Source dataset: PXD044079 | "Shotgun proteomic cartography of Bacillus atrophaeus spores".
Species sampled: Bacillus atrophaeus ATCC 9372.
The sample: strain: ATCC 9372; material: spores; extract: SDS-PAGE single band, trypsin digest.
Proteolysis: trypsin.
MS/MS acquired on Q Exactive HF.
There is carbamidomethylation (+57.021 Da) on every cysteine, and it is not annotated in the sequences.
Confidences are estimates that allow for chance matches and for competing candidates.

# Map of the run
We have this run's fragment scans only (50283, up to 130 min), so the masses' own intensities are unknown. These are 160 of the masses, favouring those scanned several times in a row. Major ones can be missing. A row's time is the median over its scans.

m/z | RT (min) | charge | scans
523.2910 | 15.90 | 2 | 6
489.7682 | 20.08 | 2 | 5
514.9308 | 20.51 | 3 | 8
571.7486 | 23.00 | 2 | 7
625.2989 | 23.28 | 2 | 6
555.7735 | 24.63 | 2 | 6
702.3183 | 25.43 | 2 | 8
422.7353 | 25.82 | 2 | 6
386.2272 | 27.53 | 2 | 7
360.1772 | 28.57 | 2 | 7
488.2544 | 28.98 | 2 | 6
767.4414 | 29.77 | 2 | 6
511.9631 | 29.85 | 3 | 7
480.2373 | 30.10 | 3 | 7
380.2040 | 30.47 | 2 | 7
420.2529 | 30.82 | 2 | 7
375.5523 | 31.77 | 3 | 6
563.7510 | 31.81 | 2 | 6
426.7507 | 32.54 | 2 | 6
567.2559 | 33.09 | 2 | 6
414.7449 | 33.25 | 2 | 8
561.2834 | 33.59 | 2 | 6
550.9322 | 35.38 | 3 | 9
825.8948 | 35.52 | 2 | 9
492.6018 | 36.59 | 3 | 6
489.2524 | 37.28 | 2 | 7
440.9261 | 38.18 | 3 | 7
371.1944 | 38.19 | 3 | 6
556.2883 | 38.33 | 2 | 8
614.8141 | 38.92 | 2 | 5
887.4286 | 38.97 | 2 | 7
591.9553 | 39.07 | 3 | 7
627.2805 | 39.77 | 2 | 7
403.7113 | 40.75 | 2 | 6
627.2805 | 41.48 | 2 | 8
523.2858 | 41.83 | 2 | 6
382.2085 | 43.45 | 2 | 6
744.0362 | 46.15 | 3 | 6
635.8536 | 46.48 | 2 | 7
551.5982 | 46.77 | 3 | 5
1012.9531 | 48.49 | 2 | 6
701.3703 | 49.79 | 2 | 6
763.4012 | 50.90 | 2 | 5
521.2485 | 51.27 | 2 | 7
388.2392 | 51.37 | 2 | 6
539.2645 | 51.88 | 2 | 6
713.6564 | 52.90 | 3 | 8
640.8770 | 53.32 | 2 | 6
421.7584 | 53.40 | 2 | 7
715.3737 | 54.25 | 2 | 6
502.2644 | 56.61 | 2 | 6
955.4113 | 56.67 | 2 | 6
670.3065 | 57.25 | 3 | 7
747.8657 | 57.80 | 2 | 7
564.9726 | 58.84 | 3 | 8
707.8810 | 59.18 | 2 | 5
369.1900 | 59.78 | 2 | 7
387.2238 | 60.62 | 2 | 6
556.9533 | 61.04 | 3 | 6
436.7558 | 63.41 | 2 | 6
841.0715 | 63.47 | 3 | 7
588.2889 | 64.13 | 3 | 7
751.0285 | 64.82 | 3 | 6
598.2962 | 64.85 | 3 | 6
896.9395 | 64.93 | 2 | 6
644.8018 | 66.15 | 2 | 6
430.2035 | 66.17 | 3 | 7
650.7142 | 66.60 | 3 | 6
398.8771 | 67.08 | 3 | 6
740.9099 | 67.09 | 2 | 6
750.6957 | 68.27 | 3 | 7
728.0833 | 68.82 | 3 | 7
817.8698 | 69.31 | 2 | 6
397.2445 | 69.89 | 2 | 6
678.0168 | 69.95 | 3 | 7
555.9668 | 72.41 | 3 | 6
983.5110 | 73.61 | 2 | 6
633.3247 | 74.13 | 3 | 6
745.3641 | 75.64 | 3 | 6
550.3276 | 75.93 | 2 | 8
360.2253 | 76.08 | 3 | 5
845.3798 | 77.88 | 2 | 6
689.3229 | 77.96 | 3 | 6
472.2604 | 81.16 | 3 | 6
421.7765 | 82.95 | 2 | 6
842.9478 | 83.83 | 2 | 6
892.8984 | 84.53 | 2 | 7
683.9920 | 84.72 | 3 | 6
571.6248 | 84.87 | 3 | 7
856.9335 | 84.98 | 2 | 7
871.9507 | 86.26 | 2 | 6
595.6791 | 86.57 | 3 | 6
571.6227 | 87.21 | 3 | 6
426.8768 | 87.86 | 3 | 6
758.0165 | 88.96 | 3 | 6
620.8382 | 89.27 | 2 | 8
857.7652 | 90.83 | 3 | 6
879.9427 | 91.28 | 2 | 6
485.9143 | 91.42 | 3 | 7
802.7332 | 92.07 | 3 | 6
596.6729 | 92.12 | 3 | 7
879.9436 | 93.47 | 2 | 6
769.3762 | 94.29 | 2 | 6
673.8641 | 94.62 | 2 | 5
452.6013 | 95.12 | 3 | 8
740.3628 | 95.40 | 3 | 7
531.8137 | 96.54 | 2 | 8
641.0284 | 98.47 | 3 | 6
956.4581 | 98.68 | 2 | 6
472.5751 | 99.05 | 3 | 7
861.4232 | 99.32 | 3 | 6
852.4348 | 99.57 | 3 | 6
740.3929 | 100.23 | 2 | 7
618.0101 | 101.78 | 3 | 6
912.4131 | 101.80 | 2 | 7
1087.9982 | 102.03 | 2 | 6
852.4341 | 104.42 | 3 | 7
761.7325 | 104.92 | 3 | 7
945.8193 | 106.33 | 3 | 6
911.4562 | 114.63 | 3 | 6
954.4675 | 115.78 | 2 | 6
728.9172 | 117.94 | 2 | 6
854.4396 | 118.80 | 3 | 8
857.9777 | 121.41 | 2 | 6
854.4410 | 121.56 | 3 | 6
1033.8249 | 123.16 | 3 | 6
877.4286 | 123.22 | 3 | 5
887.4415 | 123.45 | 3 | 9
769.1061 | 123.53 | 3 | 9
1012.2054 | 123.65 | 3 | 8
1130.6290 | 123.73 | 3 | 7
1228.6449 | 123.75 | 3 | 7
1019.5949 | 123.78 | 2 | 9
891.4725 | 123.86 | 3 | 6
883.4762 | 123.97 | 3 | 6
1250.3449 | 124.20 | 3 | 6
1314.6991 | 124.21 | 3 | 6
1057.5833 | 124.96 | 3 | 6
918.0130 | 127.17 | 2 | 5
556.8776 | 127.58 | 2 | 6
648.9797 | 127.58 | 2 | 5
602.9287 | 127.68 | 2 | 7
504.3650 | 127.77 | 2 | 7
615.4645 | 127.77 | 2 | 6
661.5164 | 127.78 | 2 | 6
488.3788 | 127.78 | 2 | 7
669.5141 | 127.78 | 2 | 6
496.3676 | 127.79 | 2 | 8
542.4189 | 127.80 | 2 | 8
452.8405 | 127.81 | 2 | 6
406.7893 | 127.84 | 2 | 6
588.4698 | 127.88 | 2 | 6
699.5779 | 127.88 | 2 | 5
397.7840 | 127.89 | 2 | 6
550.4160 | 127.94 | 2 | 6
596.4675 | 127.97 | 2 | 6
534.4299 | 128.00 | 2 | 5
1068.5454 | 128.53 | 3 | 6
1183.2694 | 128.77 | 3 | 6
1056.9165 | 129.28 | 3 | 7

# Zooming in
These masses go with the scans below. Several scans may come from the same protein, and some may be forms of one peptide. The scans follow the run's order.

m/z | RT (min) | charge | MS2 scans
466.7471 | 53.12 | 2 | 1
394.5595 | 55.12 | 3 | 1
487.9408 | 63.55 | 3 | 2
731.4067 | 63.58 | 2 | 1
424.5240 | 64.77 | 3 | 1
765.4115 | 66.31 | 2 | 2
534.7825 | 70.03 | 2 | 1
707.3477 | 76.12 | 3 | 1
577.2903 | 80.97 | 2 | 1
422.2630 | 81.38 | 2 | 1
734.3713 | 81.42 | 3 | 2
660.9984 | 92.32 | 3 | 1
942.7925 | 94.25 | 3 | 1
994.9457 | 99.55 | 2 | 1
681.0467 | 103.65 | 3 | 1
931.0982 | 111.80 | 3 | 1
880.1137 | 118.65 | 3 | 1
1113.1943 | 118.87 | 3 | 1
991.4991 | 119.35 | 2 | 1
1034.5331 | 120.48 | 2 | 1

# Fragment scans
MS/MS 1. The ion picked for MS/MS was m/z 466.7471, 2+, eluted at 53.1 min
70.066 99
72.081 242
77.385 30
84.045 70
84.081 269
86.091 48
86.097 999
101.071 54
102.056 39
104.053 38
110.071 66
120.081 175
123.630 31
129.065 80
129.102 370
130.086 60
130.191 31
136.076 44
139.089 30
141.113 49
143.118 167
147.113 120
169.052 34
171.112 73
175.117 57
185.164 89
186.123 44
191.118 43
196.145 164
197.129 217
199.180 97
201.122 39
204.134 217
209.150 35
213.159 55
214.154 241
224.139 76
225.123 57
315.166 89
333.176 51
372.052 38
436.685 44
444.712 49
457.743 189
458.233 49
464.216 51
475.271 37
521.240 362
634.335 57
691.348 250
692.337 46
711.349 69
What it could be:
- QIGLGMEGK: 99%
Source protein: Transcription-repair-coupling factor (mfd, A0ABN3ZH94)
Fragment assignments: 147.11: y1, 204.13: y2, 333.18: y3, 464.22: y4, 521.24: y5, 691.35: y7, 129.10: y1-H2O, 130.09: y1-NH3, 186.12: y2-H2O, 315.17: y3-H2O, 224.14: b2-H2O, 225.12: b2-NH3, 711.35: b7-H2O, 101.07: a1, 214.15: a2, 457.74: precursor-H2O^2+, 458.23: precursor-NH3^2+, 143.12: int. IG-CO, 171.11: int. IG, 84.05: E-H2O immonium, 84.08: K-NH3 immonium, 86.10: L/I immonium, 102.06: E immonium, 104.05: M immonium

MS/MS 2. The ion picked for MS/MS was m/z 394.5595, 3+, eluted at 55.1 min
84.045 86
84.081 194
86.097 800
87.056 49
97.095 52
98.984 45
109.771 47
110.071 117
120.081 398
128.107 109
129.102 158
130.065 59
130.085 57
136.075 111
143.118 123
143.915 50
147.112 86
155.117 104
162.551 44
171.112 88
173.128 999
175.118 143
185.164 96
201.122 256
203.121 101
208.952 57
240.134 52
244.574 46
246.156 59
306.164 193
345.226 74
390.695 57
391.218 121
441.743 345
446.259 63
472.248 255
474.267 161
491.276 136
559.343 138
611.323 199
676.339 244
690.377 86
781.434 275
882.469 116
What it could be:
- SIVTGLHEGLR: 99%
Source protein: Transcription-repair-coupling factor (mfd, A0ABN3ZH94)
Fragment assignments: 175.12: y1, 345.23: y3, 474.27: y4, 611.32: y5, 306.16: y5^2+, 781.43: y7, 391.22: y7^2+, 882.47: y8, 441.74: y8^2+, 491.28: y9^2+, 201.12: b2, 173.13: a2, 143.12: int. GL-CO, 171.11: int. GL, 84.05: E-H2O immonium, 86.10: L/I immonium, 110.07: H immonium

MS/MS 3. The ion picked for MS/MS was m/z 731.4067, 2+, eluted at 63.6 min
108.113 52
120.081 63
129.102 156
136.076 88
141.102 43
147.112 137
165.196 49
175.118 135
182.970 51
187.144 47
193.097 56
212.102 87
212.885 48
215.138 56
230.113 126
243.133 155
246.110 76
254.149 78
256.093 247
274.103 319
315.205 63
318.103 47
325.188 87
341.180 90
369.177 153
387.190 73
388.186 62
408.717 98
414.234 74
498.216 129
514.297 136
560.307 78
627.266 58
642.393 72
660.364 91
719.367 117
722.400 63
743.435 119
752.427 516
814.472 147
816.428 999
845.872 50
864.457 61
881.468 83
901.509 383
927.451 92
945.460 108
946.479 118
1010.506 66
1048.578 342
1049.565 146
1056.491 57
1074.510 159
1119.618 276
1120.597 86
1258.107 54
What it could be:
- AASLAFSATKPLER: 99%
Source protein: UDP-N-acetylmuramoylalanine--D-glutamate ligase (murD, A0ABM5LW72)
Fragment assignments: 175.12: y1, 514.30: y4, 642.39: y5, 743.44: y6, 814.47: y7, 901.51: y8, 1048.58: y9, 1119.62: y10, 560.31: y10^2+, 660.36: y12^2+, 230.11: b3, 414.23: b5, 719.37: b8, 212.10: b3-H2O, 325.19: b4-H2O, 722.40: precursor-H2O^2+, 120.08: F immonium

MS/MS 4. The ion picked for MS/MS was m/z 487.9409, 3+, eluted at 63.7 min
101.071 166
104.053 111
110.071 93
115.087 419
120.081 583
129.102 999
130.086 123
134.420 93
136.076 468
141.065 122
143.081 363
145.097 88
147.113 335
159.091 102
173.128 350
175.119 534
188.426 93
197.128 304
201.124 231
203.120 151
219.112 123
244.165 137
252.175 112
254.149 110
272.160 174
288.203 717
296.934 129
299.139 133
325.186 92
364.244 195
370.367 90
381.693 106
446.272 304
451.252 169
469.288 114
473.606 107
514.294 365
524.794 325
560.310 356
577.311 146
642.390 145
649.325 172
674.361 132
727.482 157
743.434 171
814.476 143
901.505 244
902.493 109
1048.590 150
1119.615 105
The same neutral mass as scan 3, at another charge and at about the same time. The peaks in common include that scan's y4, y5, y6, y7, y8, y9, y10 and y10^2+.
What it could be:
- AASLAFSATKPLER: 99%
Source protein: UDP-N-acetylmuramoylalanine--D-glutamate ligase (murD, A0ABM5LW72)
Fragment assignments: 175.12: y1, 514.29: y4, 642.39: y5, 743.43: y6, 814.48: y7, 901.51: y8, 451.25: y8^2+, 1048.59: y9, 524.79: y9^2+, 1119.62: y10, 560.31: y10^2+, 143.08: b2, 325.19: b4-H2O, 115.09: a2, 254.15: int. ASL-H2O, 272.16: int. ASL, 120.08: F immonium

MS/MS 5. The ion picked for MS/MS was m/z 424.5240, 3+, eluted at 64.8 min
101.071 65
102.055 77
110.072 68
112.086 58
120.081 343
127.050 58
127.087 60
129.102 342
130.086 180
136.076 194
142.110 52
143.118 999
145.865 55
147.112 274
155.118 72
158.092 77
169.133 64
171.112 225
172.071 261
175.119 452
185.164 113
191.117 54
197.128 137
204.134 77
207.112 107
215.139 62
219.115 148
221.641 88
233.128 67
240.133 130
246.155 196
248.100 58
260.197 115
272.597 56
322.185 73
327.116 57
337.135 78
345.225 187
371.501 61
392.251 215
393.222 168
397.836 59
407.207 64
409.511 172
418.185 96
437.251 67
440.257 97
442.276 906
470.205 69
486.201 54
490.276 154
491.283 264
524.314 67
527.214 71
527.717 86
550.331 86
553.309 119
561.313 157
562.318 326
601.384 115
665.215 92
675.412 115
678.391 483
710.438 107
What it could be:
- TIEEM(ox)SQFDR: 90%
Source protein: Uncharacterized protein (BATR1942_19565, A0ABN3ZG42)
Fragment assignments: 175.12: y1, 219.12: y3^2+, 215.14: b2, 158.09: y1-NH3, 197.13: b2-H2O, 101.07: Q immonium, 102.06: E immonium, 112.09: R-NH3 immonium, 120.08: F immonium

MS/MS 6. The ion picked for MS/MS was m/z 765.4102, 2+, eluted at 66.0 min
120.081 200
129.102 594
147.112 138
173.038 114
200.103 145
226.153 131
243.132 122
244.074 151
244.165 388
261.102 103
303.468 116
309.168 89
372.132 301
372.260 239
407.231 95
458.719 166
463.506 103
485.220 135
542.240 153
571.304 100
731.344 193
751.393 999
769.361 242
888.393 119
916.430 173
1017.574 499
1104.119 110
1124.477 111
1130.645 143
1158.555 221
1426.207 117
What it could be:
- YVIDCLEHKKPK: 75%
Source protein: AraR (BATR1942_14970, A0ABM5M161), if the peptide is right
Fragment assignments: 147.11: y1, 244.17: y2, 372.26: y3, 1158.56: b9, 129.10: y1-H2O, 226.15: y2-H2O

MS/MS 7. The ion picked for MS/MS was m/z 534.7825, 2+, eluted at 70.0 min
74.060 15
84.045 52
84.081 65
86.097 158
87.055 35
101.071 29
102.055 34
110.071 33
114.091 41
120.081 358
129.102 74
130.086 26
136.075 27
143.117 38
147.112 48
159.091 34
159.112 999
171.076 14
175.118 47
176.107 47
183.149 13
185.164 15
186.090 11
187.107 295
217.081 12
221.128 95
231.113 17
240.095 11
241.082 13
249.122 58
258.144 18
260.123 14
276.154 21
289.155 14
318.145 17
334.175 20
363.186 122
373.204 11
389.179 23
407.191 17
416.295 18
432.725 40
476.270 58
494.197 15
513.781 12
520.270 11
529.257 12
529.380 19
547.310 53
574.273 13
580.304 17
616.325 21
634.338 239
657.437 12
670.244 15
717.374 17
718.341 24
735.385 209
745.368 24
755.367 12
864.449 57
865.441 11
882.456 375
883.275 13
What it could be:
- SVFTSALSEK: 99%
Source protein: Transcription-repair-coupling factor (mfd, A0ABN3ZH94)
Fragment assignments: 147.11: y1, 276.15: y2, 363.19: y3, 476.27: y4, 547.31: y5, 634.34: y6, 735.39: y7, 882.46: y8, 187.11: b2, 334.18: b3, 129.10: y1-H2O, 130.09: y1-NH3, 258.14: y2-H2O, 616.33: y6-H2O, 717.37: y7-H2O, 864.45: y8-H2O, 432.73: y8-H2O^2+, 159.11: a2, 217.08: int. SE, 221.13: int. FT-CO, 231.11: int. FT-H2O, 249.12: int. FT, 260.12: int. TSA, 373.20: int. TSAL, 407.19: int. FTSA, 74.06: T immonium, 84.05: E-H2O immonium, 84.08: K-NH3 immonium, 86.10: L/I immonium, 102.06: E immonium, 120.08: F immonium

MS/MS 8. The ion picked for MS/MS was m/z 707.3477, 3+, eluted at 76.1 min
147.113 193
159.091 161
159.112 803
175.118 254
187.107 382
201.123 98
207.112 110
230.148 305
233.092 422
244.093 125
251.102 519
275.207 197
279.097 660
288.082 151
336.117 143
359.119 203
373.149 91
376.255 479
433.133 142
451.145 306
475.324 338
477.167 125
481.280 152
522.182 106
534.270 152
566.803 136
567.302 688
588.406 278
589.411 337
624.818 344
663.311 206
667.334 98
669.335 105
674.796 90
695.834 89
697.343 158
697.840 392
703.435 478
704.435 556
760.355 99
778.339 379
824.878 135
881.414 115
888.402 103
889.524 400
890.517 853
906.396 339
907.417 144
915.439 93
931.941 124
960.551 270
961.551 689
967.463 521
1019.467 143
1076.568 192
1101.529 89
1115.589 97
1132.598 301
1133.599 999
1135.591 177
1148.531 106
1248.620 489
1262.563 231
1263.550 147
What it could be:
- SVATLEEKNELQDEMIDR: 99%
Source protein: Transcription-repair-coupling factor (mfd, A0ABN3ZH94)
Fragment assignments: 175.12: y1, 534.27: y4, 663.31: y5, 778.34: y6, 906.40: y7, 1148.53: y9, 1262.56: y10, 695.83: y11^2+, 760.36: y12^2+, 824.88: y13^2+, 881.41: y14^2+, 931.94: y15^2+, 967.46: y16^2+, 187.11: b2, 1101.53: b10, 159.11: a2, 230.15: a3
Likely co-fragmented peptide: YDGDAWDIVTKK/2 at m/z 705.85, with 147.11: y1, 275.21: y2, 279.10: b2, 336.12: b3, 376.26: y3, 451.15: b4, 475.32: y4, 522.18: b5, 588.41: y5, 703.44: y6, 960.55: y8, 1132.60: y10

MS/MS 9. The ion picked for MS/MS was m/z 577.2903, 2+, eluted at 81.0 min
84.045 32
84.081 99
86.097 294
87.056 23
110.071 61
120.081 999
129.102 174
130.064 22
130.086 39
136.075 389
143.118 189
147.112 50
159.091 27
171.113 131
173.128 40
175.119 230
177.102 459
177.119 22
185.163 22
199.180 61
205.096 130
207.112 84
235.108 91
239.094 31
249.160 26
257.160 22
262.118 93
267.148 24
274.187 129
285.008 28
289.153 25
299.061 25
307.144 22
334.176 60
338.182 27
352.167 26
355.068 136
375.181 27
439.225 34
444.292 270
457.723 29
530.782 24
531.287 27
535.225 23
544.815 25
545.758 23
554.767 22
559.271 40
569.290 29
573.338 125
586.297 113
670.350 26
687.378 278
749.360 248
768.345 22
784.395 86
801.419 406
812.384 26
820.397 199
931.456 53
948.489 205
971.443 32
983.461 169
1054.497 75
What it could be:
- VAYAYFTYR: 98%
Source protein: Transcription-repair-coupling factor (mfd, A0ABN3ZH94)
Fragment assignments: 175.12: y1, 338.18: y2, 439.23: y3, 586.30: y4, 749.36: y5, 375.18: y5^2+, 820.40: y6, 983.46: y7, 1054.50: y8, 171.11: b2, 334.18: b3, 143.12: a2, 207.11: int. AY-CO, 235.11: int. AY, 120.08: F immonium, 136.08: Y immonium
Likely co-fragmented peptide: GFFNNEGIVR/2 at m/z 576.79, with 205.10: b2, 274.19: y2, 352.17: b3, 444.29: y4, 573.34: y5, 687.38: y6, 801.42: y7, 948.49: y8

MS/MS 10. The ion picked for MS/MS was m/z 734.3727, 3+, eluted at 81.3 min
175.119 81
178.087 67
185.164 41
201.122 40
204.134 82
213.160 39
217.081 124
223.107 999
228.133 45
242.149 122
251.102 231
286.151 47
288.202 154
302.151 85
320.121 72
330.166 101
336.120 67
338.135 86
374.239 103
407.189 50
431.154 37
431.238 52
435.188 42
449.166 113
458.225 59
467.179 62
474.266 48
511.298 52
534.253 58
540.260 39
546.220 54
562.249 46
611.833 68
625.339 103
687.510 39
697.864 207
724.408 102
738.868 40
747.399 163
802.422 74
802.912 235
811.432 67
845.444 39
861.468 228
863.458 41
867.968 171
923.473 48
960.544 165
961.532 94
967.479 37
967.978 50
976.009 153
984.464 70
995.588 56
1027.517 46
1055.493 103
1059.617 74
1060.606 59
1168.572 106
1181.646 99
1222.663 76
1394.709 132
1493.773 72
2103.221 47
What it could be:
- SYSELQVGDYVVHVNHGIGK: 99%
Source protein: Transcription-repair-coupling factor (mfd, A0ABN3ZH94)
Fragment assignments: 204.13: y2, 374.24: y4, 511.30: y5, 625.34: y6, 724.41: y7, 861.47: y8, 431.24: y8^2+, 960.54: y9, 1059.62: y10, 1222.66: y11, 611.83: y11^2+, 1394.71: y13, 697.86: y13^2+, 1493.77: y14, 747.40: y14^2+, 811.43: y15^2+, 867.97: y16^2+, 976.01: y18^2+, 251.10: b2, 338.14: b3, 467.18: b4, 802.42: y15-H2O^2+, 802.91: y15-NH3^2+, 923.47: y17-H2O^2+, 967.48: y18-NH3^2+, 320.12: b3-H2O, 449.17: b4-H2O, 562.25: b5-H2O, 223.11: a2, 217.08: int. SE, 228.13: int. QV, 242.15: int. LQ, 330.17: int. SEL, 336.12: int. GDY, 435.19: int. VGDY, 458.23: int. SELQ, 967.98: y18-NH3^2+ isotope

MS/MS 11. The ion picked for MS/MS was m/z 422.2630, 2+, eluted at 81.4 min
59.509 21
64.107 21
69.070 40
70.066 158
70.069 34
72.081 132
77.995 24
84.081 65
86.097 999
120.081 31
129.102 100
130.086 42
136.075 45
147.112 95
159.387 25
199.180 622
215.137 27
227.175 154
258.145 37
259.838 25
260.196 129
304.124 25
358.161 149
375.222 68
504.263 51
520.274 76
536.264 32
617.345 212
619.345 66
What it could be:
- LILEDLK: 99%
Source protein: Probable cell division protein WhiA (whiA, A0ABM5M1K4)
Fragment assignments: 147.11: y1, 260.20: y2, 375.22: y3, 504.26: y4, 617.35: y5, 227.18: b2, 129.10: y1-H2O, 130.09: y1-NH3, 199.18: a2, 358.16: int. LED, 84.08: K-NH3 immonium, 86.10: L/I immonium

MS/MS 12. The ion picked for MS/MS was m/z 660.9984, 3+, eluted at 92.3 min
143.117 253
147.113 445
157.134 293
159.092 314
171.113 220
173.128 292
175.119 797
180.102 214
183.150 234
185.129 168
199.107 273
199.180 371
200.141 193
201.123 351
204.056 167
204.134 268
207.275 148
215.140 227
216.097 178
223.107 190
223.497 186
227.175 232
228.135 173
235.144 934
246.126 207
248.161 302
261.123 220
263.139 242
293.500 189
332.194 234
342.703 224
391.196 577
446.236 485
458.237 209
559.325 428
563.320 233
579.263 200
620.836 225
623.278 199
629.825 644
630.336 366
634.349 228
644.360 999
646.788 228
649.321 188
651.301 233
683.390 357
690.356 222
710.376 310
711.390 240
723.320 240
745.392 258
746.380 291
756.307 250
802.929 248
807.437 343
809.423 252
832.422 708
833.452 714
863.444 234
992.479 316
What it could be:
- YVQVKEEICSWINQGK: 99%
Source protein: AraR (BATR1942_14970, A0ABM5M161)
Fragment assignments: 147.11: y1, 204.13: y2, 332.19: y3, 446.24: y4, 559.33: y5, 745.39: y6, 832.42: y7, 992.48: y8, 746.38: y12^2+, 263.14: b2, 391.20: b3, 235.14: a2, 159.09: W immonium

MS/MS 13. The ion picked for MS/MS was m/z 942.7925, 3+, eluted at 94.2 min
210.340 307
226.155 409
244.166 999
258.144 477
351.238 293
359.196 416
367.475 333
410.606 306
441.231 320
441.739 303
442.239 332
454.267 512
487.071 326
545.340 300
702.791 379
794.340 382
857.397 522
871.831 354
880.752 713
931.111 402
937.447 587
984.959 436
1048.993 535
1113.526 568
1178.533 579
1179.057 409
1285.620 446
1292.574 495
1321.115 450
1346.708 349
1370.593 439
What it could be:
- SVATLEEKNELQDEMIDRFGNYPK: 90%
Source protein: Transcription-repair-coupling factor (mfd, A0ABN3ZH94)
Fragment assignments: 244.17: y2, 441.23: y7^2+, 984.96: y16^2+, 1048.99: y17^2+, 1113.53: y18^2+, 880.75: y22^3+, 258.14: b3, 359.20: b4, 226.16: y2-H2O, 454.27: b5-H2O

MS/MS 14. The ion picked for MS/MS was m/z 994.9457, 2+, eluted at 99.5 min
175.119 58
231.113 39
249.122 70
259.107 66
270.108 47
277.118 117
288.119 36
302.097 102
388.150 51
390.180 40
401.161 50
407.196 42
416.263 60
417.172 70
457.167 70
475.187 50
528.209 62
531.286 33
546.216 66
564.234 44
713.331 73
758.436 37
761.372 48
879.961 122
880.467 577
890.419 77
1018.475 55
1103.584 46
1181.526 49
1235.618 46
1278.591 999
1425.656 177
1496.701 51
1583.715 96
What it could be:
- EFESAFPYQETEDQLR: 99%
Source protein: Transcription-repair-coupling factor (mfd, A0ABN3ZH94)
Fragment assignments: 175.12: y1, 416.26: y3, 531.29: y4, 761.37: y6, 890.42: y7, 1018.48: y8, 1181.53: y9, 1278.59: y10, 1425.66: y11, 713.33: y11^2+, 1496.70: y12, 1583.72: y13, 277.12: b2, 564.23: b5, 259.11: b2-H2O, 388.15: b3-H2O, 475.19: b4-H2O, 546.22: b5-H2O, 249.12: a2, 270.11: int. ESA-H2O, 288.12: int. ESA

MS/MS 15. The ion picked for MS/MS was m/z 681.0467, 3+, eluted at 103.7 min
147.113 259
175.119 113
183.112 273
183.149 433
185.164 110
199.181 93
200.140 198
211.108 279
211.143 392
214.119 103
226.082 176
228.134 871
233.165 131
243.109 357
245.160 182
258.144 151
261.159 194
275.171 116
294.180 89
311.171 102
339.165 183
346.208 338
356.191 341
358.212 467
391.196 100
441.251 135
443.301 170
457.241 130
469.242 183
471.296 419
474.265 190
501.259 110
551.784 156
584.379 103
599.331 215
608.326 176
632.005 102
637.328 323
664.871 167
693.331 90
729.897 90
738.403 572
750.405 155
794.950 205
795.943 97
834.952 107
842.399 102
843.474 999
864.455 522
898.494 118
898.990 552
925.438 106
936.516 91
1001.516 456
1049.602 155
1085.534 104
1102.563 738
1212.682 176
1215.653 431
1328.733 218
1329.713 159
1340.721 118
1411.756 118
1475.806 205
What it could be:
- INQPIFLITHNLYQAQK: 99%
Source protein: Transcription-repair-coupling factor (mfd, A0ABN3ZH94)
Fragment assignments: 147.11: y1, 275.17: y2, 346.21: y3, 474.27: y4, 637.33: y5, 750.41: y6, 864.46: y7, 1001.52: y8, 501.26: y8^2+, 1102.56: y9, 551.78: y9^2+, 1215.65: y10, 608.33: y10^2+, 1328.73: y11, 664.87: y11^2+, 1475.81: y12, 738.40: y12^2+, 794.95: y13^2+, 843.47: y14^2+, 228.13: b2, 356.19: b3, 258.14: y2-NH3, 457.24: y4-NH3, 1085.53: y9-NH3, 729.90: y12-NH3^2+, 834.95: y14-NH3^2+, 898.49: y15-H2O^2+, 898.99: y15-NH3^2+, 211.11: b2-NH3, 339.17: b3-NH3, 200.14: a2, 183.15: int. PI-CO, 211.14: int. PI, 233.17: int. IF-CO, 243.11: int. NQ, 261.16: int. IF, 358.21: int. PIF, 391.20: int. NLY, 471.30: int. PIFL, 584.38: int. PIFLI

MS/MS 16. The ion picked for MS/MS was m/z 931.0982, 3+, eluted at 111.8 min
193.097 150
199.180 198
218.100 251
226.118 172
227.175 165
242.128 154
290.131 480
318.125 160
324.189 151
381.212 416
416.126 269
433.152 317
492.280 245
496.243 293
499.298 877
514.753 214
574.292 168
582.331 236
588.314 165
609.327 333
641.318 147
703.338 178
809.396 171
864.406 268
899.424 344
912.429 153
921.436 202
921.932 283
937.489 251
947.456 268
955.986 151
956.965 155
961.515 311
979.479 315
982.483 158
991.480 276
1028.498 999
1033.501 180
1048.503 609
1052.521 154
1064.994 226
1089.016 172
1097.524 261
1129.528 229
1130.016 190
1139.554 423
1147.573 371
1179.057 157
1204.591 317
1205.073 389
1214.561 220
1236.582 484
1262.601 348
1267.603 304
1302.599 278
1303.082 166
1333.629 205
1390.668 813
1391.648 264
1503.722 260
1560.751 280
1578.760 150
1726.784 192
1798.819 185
What it could be: no reliable match
Seems to contain ions of: MAVGLGADVTMIDLNADR/2 at m/z 931.46, with 588.31: y5, 703.34: y6, 947.46: y8, 1048.50: y9, 1147.57: y10, 1262.60: y11, 1390.67: y13

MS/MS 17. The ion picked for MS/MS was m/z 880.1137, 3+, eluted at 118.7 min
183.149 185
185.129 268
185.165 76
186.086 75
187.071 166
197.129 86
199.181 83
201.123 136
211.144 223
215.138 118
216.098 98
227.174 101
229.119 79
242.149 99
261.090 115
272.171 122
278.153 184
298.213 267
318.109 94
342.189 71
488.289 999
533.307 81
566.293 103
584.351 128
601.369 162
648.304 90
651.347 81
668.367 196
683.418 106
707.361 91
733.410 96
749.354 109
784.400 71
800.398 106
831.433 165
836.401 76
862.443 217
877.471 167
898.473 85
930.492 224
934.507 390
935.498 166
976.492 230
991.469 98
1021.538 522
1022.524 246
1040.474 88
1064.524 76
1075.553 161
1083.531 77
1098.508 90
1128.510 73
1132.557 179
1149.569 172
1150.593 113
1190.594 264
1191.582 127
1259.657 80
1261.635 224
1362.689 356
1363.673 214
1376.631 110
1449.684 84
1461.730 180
What it could be:
- ALAQGQVYVMEGELQSGFELPLMK: 99%
Source protein: Transcription-repair-coupling factor (mfd, A0ABN3ZH94)
Fragment assignments: 278.15: y2, 488.29: y4, 601.37: y5, 877.47: y7, 934.51: y8, 1021.54: y9, 185.13: b2, 668.37: b7, 831.43: b8, 930.49: b9, 1190.59: b11, 1376.63: b13, 584.35: y5-NH3, 1132.56: y10-NH3, 566.29: y10-H2O^2+, 651.35: b7-NH3, 183.15: int. LP-CO, 186.09: int. QG, 187.07: int. EG, 211.14: int. LP, 216.10: int. QS, 242.15: int. LQ, 261.09: int. ME, 318.11: int. MEG

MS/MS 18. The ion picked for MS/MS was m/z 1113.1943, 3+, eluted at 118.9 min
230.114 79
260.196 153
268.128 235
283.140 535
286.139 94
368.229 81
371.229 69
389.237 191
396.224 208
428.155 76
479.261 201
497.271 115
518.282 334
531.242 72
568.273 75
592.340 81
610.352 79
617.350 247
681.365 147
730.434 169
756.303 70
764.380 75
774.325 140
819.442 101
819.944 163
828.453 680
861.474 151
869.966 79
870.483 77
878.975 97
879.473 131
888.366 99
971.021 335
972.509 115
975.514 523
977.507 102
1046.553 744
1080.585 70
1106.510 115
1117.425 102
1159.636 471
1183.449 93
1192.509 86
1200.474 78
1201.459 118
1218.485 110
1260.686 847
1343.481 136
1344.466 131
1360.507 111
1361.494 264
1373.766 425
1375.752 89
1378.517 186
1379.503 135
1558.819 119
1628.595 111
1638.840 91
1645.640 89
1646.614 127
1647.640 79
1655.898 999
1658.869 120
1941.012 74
What it could be: unassigned

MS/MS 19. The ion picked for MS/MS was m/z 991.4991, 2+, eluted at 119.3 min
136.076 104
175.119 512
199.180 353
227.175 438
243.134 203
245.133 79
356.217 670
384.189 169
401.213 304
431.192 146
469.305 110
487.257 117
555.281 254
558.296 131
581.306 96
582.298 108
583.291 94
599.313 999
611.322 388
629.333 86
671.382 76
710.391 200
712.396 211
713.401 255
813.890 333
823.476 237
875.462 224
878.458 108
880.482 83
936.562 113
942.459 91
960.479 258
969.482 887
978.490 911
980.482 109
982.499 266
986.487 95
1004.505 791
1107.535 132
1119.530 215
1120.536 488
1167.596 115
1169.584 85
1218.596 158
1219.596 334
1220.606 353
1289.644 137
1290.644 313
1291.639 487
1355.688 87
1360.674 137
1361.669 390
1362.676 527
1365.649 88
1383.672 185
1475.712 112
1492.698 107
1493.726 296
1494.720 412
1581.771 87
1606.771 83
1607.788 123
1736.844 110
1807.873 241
What it could be: not identified

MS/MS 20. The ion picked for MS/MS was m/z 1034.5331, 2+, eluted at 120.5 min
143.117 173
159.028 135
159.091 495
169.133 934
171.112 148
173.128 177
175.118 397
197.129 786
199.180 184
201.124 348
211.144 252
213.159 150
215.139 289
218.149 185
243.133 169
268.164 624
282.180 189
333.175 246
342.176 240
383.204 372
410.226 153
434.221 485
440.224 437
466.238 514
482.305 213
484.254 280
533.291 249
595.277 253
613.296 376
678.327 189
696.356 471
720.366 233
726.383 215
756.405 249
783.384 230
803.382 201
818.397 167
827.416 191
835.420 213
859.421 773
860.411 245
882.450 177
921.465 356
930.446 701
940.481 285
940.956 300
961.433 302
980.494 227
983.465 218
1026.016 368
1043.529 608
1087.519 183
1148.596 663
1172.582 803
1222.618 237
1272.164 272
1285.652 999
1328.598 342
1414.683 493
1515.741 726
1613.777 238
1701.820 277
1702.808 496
What it could be:
- GIPVWTEIELAYYVTDAK: 99%
Source protein: UDP-N-acetylmuramoylalanine--D-glutamate ligase (murD, A0ABM5LW72)
Fragment assignments: 218.15: y2, 333.18: y3, 434.22: y4, 533.29: y5, 696.36: y6, 859.42: y7, 930.45: y8, 1043.53: y9, 1172.58: y10, 1285.65: y11, 1414.68: y12, 1515.74: y13, 1701.82: y14, 171.11: b2, 268.16: b3, 783.38: b7, 201.12: y2-NH3, 940.48: y16-H2O^2+, 940.96: y16-NH3^2+, 143.12: a2, 1026.02: precursor-NH3^2+, 169.13: int. PV-CO, 197.13: int. PV, 211.14: int. IP, 215.14: int. EI-CO, 243.13: int. EI, 383.20: int. PVW, 484.25: int. PVWT, 613.30: int. PVWTE, 726.38: int. PVWTEI, 159.09: W immonium

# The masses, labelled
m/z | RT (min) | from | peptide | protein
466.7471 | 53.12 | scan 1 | QIGLGMEGK | mfd
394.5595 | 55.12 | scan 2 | SIVTGLHEGLR | mfd
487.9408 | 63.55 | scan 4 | AASLAFSATKPLER | murD
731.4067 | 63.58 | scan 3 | AASLAFSATKPLER | murD
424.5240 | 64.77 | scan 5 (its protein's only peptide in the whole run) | TIEEM(ox)SQFDR | Uncharacterized protein (A0ABN3ZG42) (rests on one peptide)
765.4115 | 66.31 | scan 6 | YVIDCLEHKKPK (uncertain) | AraR (A0ABM5M161), if the peptide is right
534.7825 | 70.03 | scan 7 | SVFTSALSEK | mfd
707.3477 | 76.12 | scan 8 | SVATLEEKNELQDEMIDR | mfd
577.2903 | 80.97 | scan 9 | VAYAYFTYR | mfd
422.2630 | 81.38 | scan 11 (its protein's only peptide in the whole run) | LILEDLK | whiA (rests on one peptide)
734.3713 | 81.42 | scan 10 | SYSELQVGDYVVHVNHGIGK | mfd
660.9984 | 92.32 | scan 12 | YVQVKEEICSWINQGK | AraR (A0ABM5M161)
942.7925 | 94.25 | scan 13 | SVATLEEKNELQDEMIDRFGNYPK | mfd
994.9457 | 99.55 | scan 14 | EFESAFPYQETEDQLR | mfd
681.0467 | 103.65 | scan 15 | INQPIFLITHNLYQAQK | mfd
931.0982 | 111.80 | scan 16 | not assigned | -
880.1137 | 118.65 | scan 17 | ALAQGQVYVMEGELQSGFELPLMK | mfd
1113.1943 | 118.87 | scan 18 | not assigned | -
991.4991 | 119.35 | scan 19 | not assigned | -
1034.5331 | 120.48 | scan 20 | GIPVWTEIELAYYVTDAK | murD

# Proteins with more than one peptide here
- Scans 1, 2, 7, 8, 9, 10, 13, 14, 15 and 17: 10 peptides of Transcription-repair-coupling factor (mfd, A0ABN3ZH94). These scans cover residues 16-26, 39-65, 442-465, 496-515, 615-630, 932-940, 1051-1074 and 1131-1139 of its 1177 residues.
- Scans 3, 4 and 20: 2 peptides of UDP-N-acetylmuramoylalanine--D-glutamate ligase (murD, A0ABM5LW72). These scans cover residues 97-114 and 239-252 of its 451 residues.